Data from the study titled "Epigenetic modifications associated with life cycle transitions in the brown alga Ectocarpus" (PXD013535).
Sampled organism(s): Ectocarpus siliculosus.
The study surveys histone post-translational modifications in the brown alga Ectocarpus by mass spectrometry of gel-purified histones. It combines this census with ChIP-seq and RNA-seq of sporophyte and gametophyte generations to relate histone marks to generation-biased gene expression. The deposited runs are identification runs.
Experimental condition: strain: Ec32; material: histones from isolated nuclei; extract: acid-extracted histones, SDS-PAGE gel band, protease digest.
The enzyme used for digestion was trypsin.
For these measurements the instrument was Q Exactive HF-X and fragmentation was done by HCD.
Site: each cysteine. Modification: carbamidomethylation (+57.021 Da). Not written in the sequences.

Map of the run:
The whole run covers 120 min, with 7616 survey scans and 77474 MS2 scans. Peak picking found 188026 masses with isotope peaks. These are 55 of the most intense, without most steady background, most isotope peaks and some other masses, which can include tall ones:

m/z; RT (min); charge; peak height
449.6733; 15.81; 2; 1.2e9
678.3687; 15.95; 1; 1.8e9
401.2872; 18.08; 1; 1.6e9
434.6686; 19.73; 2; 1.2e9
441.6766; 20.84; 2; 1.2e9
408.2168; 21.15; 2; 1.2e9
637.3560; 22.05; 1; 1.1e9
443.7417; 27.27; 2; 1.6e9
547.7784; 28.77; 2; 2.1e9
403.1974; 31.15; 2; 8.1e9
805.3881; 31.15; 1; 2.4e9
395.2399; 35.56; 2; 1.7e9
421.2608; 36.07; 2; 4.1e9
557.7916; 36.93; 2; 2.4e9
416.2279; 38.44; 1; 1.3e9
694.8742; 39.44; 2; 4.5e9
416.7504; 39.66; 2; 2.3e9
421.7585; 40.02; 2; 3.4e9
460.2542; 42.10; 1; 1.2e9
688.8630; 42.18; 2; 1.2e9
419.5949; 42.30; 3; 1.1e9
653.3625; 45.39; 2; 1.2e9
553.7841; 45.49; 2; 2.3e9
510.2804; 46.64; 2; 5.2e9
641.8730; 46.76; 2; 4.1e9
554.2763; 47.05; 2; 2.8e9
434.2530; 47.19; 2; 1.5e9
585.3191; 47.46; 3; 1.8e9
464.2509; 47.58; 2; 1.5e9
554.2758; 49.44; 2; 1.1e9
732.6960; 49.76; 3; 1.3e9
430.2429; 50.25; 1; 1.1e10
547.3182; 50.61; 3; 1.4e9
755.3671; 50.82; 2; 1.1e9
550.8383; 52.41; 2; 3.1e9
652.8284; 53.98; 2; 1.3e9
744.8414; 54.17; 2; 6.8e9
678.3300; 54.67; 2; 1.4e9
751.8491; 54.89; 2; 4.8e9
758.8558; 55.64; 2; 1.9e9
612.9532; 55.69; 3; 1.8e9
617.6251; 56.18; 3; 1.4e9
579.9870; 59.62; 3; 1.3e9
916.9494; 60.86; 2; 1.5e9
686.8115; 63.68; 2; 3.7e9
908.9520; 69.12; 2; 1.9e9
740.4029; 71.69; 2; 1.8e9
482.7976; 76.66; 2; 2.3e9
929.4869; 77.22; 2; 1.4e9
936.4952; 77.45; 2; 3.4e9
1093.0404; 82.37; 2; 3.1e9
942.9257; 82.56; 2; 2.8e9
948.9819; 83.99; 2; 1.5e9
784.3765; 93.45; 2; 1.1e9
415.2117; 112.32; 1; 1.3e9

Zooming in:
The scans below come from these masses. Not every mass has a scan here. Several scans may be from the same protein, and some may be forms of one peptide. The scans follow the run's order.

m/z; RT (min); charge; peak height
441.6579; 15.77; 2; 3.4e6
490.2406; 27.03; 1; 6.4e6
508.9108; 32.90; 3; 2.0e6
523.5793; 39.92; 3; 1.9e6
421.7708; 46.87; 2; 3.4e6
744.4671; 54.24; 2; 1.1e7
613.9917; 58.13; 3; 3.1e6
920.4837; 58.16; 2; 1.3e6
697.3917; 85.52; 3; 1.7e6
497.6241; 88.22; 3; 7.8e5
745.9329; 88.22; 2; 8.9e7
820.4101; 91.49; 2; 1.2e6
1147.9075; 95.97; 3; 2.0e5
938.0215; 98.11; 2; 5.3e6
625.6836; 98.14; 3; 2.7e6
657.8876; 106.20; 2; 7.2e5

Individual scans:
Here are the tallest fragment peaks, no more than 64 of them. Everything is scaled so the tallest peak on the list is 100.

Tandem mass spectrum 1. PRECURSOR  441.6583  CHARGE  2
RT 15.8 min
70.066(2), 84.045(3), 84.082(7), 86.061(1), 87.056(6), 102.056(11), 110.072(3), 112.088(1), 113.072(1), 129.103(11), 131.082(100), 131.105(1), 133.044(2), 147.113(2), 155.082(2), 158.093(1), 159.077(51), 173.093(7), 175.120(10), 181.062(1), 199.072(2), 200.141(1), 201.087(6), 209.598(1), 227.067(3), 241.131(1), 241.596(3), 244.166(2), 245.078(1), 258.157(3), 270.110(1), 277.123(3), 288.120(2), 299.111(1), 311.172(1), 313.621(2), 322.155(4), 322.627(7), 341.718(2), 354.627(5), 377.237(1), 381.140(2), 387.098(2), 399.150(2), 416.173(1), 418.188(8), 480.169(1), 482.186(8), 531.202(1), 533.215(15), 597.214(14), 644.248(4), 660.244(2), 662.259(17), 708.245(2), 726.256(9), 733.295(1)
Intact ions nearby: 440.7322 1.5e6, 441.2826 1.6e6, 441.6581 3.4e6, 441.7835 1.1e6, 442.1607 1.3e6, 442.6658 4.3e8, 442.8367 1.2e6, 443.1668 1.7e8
Ion assignments: no ion series assigned
Peptide call: unknown

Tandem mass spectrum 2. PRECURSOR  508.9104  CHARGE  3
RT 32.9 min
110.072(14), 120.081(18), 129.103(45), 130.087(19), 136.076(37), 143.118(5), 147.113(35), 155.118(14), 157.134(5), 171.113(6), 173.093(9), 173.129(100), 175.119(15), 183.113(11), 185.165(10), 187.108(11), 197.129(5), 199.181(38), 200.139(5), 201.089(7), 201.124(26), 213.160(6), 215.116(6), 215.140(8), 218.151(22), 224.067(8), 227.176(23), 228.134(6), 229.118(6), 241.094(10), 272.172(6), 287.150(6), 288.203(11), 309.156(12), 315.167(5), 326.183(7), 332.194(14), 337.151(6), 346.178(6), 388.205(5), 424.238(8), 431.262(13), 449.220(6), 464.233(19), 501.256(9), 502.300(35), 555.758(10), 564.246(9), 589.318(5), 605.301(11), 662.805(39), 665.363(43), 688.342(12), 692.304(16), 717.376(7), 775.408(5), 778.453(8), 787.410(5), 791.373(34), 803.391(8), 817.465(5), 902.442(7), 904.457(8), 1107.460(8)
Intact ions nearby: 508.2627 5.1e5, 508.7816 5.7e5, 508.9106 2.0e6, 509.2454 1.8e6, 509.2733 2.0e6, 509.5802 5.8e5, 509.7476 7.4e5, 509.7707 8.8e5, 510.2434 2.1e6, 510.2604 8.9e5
Ion assignments:
y1 +K 147.113
y2 +A 218.151
y9²⁺ 555.758
y11²⁺ +DV 662.805
b2 +SI 201.124
y1-H2O 129.103
y1-NH3 130.087
y2-H2O 200.139
b2-H2O 183.113
b8-H2O 902.442
a2 173.129
Y immonium 136.076
Peptide call: SIDVYGREEEEAK, probability 0.90
Likely also present: LLVQDCAAK/2 at m/z 509.27, with b2 227.176, y4 449.220, y5 564.246, y6 692.304, y7 791.373, y8 904.457

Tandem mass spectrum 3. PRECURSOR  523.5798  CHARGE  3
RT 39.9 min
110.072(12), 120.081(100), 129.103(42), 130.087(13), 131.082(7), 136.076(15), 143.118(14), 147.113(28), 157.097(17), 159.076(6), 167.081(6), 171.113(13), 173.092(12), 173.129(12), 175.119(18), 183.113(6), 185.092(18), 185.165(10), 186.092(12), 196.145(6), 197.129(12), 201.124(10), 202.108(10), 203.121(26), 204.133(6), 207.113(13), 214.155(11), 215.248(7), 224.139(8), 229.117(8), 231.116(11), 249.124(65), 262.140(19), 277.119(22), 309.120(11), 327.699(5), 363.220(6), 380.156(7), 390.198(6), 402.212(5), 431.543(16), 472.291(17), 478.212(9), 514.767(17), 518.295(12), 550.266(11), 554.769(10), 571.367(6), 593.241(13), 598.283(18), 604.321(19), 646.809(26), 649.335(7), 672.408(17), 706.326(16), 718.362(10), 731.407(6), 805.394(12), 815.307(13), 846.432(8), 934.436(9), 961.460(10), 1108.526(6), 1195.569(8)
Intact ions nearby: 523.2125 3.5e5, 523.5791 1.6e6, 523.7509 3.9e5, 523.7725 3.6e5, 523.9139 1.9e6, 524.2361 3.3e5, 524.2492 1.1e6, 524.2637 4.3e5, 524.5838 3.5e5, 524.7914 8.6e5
Ion assignments:
y1 +K 147.113
y2 +D 262.140
y3 +Q 390.198
y4 +K 518.295
y6 +NV 731.407
y7 +D 846.432
y8 +D 961.460
y9 +F 1108.526
y9²⁺ 554.769
y10 +S 1195.569
y10²⁺ 598.283
y11²⁺ +P 646.809
y11³⁺ 431.543
b2 +FE 277.119
y1-H2O 129.103
y1-NH3 130.087
a2 249.124
F immonium 120.081
Peptide call: FEPSFDDNVKQDK, probability 0.99

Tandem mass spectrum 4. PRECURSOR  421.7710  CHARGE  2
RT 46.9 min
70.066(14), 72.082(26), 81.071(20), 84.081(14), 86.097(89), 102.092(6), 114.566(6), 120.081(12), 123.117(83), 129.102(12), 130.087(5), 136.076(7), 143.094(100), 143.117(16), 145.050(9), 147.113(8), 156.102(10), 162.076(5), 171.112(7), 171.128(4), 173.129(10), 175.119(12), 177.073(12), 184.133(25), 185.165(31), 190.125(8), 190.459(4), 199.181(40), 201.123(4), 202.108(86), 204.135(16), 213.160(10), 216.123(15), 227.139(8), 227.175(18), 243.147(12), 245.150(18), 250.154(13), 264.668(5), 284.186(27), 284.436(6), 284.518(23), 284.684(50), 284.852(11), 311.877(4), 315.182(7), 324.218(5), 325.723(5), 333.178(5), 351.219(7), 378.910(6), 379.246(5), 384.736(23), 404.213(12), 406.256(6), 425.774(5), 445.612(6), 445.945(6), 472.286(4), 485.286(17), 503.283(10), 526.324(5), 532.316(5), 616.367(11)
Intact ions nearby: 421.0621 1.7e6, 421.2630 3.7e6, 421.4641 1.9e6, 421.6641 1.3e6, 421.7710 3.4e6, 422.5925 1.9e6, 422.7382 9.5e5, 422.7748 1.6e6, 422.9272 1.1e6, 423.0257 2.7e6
Ion assignments:
y1 +K 147.113
y2 +G 204.135
y3 +E 333.178
y4 +A 404.213
y5 +V 503.283
y6 +L 616.367
b2 +LL 227.175
y1-H2O 129.102
y1-NH3 130.087
a2 199.181
V immonium 72.082
K-NH3 immonium 84.081
L/I immonium 86.097
Peptide call: LLLVAEGK, probability 0.99

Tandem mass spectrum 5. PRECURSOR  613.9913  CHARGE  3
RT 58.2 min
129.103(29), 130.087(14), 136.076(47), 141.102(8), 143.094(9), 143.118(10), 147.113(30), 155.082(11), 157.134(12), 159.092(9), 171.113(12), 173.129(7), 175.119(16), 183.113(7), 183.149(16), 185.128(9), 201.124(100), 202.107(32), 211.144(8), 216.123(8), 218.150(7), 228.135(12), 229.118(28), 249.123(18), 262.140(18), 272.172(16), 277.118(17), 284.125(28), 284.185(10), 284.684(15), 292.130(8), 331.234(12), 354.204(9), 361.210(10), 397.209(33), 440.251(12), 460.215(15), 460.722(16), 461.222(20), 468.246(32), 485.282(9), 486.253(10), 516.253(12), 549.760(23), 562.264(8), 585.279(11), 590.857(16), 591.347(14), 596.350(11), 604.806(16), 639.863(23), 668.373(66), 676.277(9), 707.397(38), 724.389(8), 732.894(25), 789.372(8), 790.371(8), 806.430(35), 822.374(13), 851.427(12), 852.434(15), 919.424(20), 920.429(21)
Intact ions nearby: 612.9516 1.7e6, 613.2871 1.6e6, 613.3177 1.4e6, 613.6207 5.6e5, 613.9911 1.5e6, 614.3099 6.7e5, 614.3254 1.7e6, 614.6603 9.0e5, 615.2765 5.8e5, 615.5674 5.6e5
Ion assignments:
y1 +K 147.113
y2 +D 262.140
y3 +V 361.210
y12²⁺ 639.863
y13²⁺ +G 668.373
y14²⁺ +E 732.894
y15²⁺ +F 806.430
b2 +DI 229.118
y1-H2O 129.103
y1-NH3 130.087
y14-NH3²⁺ 724.389
a2 201.124
int(EGP) 284.125
Peptide call: DIFEGPPARPTGIQVDK, probability 0.90

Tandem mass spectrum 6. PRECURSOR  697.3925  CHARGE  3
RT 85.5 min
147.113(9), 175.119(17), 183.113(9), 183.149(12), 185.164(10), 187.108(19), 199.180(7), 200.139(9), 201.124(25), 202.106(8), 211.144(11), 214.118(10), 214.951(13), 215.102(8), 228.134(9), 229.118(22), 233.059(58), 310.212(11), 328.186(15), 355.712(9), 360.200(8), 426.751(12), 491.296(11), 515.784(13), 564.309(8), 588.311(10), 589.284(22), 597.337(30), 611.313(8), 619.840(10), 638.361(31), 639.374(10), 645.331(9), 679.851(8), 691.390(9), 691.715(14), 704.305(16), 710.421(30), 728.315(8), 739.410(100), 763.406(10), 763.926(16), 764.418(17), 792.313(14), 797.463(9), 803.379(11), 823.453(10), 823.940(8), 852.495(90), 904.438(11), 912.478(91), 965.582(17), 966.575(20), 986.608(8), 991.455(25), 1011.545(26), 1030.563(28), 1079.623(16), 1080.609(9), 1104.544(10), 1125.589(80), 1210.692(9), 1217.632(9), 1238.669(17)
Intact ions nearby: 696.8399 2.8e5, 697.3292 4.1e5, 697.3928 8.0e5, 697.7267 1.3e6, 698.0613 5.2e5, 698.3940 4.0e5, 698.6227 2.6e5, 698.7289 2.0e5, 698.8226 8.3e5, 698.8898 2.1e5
Ion assignments:
y1 +K 147.113
y4 +TRS 491.296
y5 +F 638.361
y6 +T 739.410
y7 +L 852.495
y7²⁺ 426.751
y8 +I 965.582
y9 +N 1079.623
b5 597.337
b6 +L 710.421
b6²⁺ 355.712
b8 +SD 912.478
b9 +V 1011.545
b10 +N 1125.589
b11 +I 1238.669
b11²⁺ 619.840
prec-H2O³⁺ 691.390
prec-NH3³⁺ 691.715
int(LS-H2O) 183.113
int(DV-CO) 187.108
int(NI-CO) 200.139
int(LS) 201.124
int(VN) 214.118
int(DV) 215.102
int(NI) 228.134
Peptide call: (+42.01)-ADRVLLSDVNILTFTRSK, probability 0.99

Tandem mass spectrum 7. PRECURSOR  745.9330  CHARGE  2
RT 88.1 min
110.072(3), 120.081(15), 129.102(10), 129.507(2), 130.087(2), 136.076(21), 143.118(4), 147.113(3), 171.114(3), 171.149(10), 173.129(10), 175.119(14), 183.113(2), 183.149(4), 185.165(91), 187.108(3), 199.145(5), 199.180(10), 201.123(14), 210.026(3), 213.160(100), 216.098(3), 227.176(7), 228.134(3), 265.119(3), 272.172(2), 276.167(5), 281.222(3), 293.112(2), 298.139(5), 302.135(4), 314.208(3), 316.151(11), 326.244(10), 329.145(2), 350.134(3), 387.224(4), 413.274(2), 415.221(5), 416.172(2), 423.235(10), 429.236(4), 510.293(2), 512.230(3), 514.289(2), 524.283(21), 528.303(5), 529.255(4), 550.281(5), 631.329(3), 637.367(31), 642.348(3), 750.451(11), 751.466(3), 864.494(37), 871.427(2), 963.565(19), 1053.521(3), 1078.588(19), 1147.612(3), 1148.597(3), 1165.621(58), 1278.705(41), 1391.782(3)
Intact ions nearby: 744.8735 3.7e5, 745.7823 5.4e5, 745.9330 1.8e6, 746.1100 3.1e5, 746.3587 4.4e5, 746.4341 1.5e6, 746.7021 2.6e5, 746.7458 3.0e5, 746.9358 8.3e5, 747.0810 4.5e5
Ion assignments:
y1 +R 175.119
y2 +T 276.167
y3 +F 423.235
y4 +T 524.283
y5 +L 637.367
y6 +I 750.451
y7 +N 864.494
y8 +V 963.565
y9 +D 1078.588
y10 +S 1165.621
y11 +L 1278.705
y12 +L 1391.782
b2 +VL 213.160
b3 +L 326.244
b4 +S 413.274
b5 +D 528.303
y10-H2O 1147.612
y10-NH3 1148.597
b5-H2O 510.293
a2 185.165
int(LS-CO) 173.129
int(LS-H2O) 183.113
int(LL-CO) 199.180
int(LS) 201.123
int(LL) 227.176
int(NI) 228.134
int(LSD-H2O) 298.139
int(SDV) 302.135
int(LLS) 314.208
int(LSD) 316.151
int(DVN) 329.145
int(LSDV) 415.221
int(LLSD) 429.236
F immonium 120.081
Peptide call: VLLSDVNILTFTR, probability 0.99

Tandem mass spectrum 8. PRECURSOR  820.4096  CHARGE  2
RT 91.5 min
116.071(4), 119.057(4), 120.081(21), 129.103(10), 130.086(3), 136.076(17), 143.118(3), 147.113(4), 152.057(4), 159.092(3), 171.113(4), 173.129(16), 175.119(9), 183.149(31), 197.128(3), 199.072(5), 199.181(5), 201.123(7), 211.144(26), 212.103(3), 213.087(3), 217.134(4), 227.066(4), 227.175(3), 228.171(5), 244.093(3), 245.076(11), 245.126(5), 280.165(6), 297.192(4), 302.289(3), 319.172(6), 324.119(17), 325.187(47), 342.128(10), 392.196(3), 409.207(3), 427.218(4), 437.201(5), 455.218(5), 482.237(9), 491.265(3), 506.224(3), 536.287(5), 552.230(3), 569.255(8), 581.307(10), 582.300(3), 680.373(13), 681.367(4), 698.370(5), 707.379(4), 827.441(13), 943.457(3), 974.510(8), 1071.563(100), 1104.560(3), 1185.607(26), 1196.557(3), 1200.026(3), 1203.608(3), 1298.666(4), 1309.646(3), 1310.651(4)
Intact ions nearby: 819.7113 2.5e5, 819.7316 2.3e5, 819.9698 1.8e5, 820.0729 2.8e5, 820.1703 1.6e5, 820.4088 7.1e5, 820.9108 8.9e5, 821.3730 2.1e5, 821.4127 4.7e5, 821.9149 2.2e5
Ion assignments:
y1 +R 175.119
y3 +GS 319.172
y4 +Y 482.237
y5 +V 581.307
y6 +V 680.373
y7 +F 827.441
y8 +F 974.510
y9 +P 1071.563
y9²⁺ 536.287
y10 +N 1185.607
y12²⁺ +PL 698.370
b2 +ED 245.076
b3 +P 342.128
b4 +L 455.218
b5 +N 569.255
y2-NH3 245.126
b2-H2O 227.066
b3-H2O 324.119
b4-H2O 437.201
b5-NH3 552.230
a4 427.218
int(PL-CO) 183.149
int(PL) 211.144
int(NP) 212.103
int(DP) 213.087
int(PLN) 325.187
int(PFF) 392.196
int(PFFV) 491.265
F immonium 120.081
Y immonium 136.076
Peptide call: EDPLNPFFVVYGSR, probability 0.99

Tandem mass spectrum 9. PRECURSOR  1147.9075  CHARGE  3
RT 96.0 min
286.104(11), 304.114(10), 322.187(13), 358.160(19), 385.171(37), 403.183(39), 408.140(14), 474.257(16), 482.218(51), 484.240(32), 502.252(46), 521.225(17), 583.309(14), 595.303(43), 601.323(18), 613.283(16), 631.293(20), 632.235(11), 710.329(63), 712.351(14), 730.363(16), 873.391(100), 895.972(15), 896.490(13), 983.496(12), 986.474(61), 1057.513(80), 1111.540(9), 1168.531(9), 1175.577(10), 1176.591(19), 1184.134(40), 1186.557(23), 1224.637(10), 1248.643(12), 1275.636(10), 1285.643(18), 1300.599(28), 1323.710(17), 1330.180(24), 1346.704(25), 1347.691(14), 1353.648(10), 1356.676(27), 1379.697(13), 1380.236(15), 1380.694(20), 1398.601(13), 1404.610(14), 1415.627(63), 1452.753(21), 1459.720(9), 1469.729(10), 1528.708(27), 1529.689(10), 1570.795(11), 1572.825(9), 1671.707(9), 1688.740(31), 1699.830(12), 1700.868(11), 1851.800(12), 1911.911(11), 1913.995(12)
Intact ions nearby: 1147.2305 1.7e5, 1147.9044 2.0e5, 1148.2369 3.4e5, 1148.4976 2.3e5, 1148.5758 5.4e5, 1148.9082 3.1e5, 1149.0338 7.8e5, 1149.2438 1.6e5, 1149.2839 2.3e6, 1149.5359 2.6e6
Ion assignments:
y7 896.490
y8 +S 983.496
y11 +SSQ 1285.643
y12 +A 1356.676
y14 +TI 1570.795
y15 +E 1699.830
y17 +TL 1913.995
y22²⁺ 1184.134
y23²⁺ +E 1248.643
y24²⁺ +Y 1330.180
y25²⁺ +V 1379.697
b3 +LDE 358.160
b4 +Y 521.225
b13 1528.708
y13-NH3 1452.753
Peptide call: LDEYYVYEPLTAATLETIASSQSLETSYKR, probability 0.90

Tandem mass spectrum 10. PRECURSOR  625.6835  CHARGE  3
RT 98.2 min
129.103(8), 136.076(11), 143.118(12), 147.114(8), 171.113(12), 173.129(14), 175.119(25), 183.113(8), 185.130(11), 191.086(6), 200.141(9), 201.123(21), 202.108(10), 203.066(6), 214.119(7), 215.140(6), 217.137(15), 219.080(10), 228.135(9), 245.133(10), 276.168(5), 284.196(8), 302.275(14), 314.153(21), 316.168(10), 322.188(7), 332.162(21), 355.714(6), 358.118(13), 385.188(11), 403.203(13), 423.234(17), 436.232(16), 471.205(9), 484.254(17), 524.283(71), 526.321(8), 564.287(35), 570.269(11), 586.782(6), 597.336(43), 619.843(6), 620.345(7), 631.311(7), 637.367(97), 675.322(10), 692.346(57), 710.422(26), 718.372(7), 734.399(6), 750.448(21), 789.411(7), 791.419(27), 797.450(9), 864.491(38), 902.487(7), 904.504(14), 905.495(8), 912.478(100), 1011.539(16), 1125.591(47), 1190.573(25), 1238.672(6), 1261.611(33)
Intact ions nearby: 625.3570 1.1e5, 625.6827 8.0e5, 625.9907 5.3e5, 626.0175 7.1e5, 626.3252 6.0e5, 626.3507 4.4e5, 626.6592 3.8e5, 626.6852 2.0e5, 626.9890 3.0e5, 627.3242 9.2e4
Relative to scan 6, the neutral mass is about 215.13 Da lighter. Recurring here: scan 6's b5, b6, b6²⁺, b8, b9, b10, b11 and b11²⁺. Shifted by that mass: that scan's y4 to 276.168 (y2 here), y5 to 423.234 (y3 here), y6 to 524.283 (y4 here), y7 to 637.367 (y5 here), y8 to 750.448 (y6 here).
Ion assignments:
y1 +R 175.119
y2 +T 276.168
y3 +F 423.234
y4 +T 524.283
y5 +L 637.367
y6 +I 750.448
y7 +N 864.491
b3 +(+42.01)-ADR 385.188
b4 +V 484.254
b5 +L 597.336
b6 +L 710.422
b6²⁺ 355.714
b7 +S 797.450
b8 +D 912.478
b9 +V 1011.539
b10 +N 1125.591
b11 +I 1238.672
b11²⁺ 619.843
y5-NH3 620.345
int(LS-CO) 173.129
int(LS-H2O) 183.113
int(NI-CO) 200.141
int(LS) 201.123
int(SD) 203.066
int(VN) 214.119
int(LT) 215.140
int(NI) 228.135
Peptide call: (+42.01)-ADRVLLSDVNILTFTR, probability 0.99

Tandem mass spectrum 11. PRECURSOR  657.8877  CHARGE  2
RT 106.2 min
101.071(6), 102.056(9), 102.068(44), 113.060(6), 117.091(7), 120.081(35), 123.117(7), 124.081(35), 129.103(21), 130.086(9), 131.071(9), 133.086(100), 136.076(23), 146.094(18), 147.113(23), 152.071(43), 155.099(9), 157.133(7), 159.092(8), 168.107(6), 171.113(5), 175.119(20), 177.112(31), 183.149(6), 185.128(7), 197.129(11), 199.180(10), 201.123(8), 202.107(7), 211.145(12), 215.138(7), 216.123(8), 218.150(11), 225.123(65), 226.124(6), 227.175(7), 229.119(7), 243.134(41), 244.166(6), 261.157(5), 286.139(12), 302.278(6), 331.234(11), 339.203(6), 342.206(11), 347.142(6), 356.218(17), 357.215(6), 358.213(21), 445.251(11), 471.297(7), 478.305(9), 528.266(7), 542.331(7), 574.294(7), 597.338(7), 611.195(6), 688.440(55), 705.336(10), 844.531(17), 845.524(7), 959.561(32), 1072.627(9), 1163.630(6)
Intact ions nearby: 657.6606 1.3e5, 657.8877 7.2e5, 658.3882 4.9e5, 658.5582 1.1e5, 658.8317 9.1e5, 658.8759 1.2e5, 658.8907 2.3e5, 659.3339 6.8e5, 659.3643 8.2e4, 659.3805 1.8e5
Ion assignments:
y1 +K 147.113
y2 +A 218.150
y3 +L 331.234
y4 +F 478.305
y6 +PL 688.440
y8 +GV 844.531
y9 +D 959.561
b2 +(+42.01)-SI 243.134
b3 +L 356.218
b5 +DG 528.266
y1-H2O 129.103
y1-NH3 130.086
y2-NH3 201.123
b2-H2O 225.123
a1 102.056
a2 215.138
int(LDG) 286.139
int(ILD) 342.206
int(PLF) 358.213
int(PLFL) 471.297
int(PLFLA) 542.331
F immonium 120.081
b2-H2O iso1 226.124
Peptide call: (+42.01)-SILDGVPLFLAK, probability 0.99

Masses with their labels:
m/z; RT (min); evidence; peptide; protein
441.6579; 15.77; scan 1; unassigned; -
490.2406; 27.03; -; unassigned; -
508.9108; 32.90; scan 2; SIDVYGREEEEAK; Conserved hypothetical protei (D8LFF0)
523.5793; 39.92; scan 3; FEPSFDDNVKQDK; Conserved hypothetical protei (D8LFF0)
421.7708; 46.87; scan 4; LLLVAEGK; 3'(2'),5'-bisphosphate nucleotidase 1 (D8LPX5)
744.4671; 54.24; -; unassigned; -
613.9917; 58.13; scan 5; DIFEGPPARPTGIQVDK; Conserved hypothetical protei (D8LFF0)
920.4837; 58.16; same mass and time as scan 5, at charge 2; DIFEGPPARPTGIQVDK; Conserved hypothetical protei (D8LFF0)
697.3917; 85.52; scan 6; (+42.01)-ADRVLLSDVNILTFTRSK; Store-operated calcium entry-associated regulatory factor (D7FTF2)
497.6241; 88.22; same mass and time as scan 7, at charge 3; VLLSDVNILTFTR; Store-operated calcium entry-associated regulatory factor (D7FTF2)
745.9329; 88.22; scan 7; VLLSDVNILTFTR; Store-operated calcium entry-associated regulatory factor (D7FTF2)
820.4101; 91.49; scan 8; EDPLNPFFVVYGSR; 3'(2'),5'-bisphosphate nucleotidase 1 (D8LPX5)
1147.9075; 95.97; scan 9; LDEYYVYEPLTAATLETIASSQSLETSYKR; Conserved hypothetical protei (D8LFF0)
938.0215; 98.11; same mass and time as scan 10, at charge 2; (+42.01)-ADRVLLSDVNILTFTR; Store-operated calcium entry-associated regulatory factor (D7FTF2)
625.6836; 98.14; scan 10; (+42.01)-ADRVLLSDVNILTFTR; Store-operated calcium entry-associated regulatory factor (D7FTF2)
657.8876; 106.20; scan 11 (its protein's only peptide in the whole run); (+42.01)-SILDGVPLFLAK; Thioredoxin domain-containing protein (D7FN25) (rests on one peptide)

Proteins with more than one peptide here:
- Scans 2, 3, 5 and 9: 4 peptides of Conserved hypothetical protei (Esi_0148_0061, D8LFF0). These scans cover residues 99-128, 136-152 and 211-236 of its 244 residues.
- Scans 4 and 8: 2 peptides of 3'(2'),5'-bisphosphate nucleotidase 1 (Esi_0056_0037, D8LPX5). These scans cover residues 180-187 and 236-249 of its 256 residues.
- Scans 6, 7 and 10: 3 peptides of Store-operated calcium entry-associated regulatory factor (Esi_0025_0068, D7FTF2). These scans cover residues 2-19 of its 351 residues.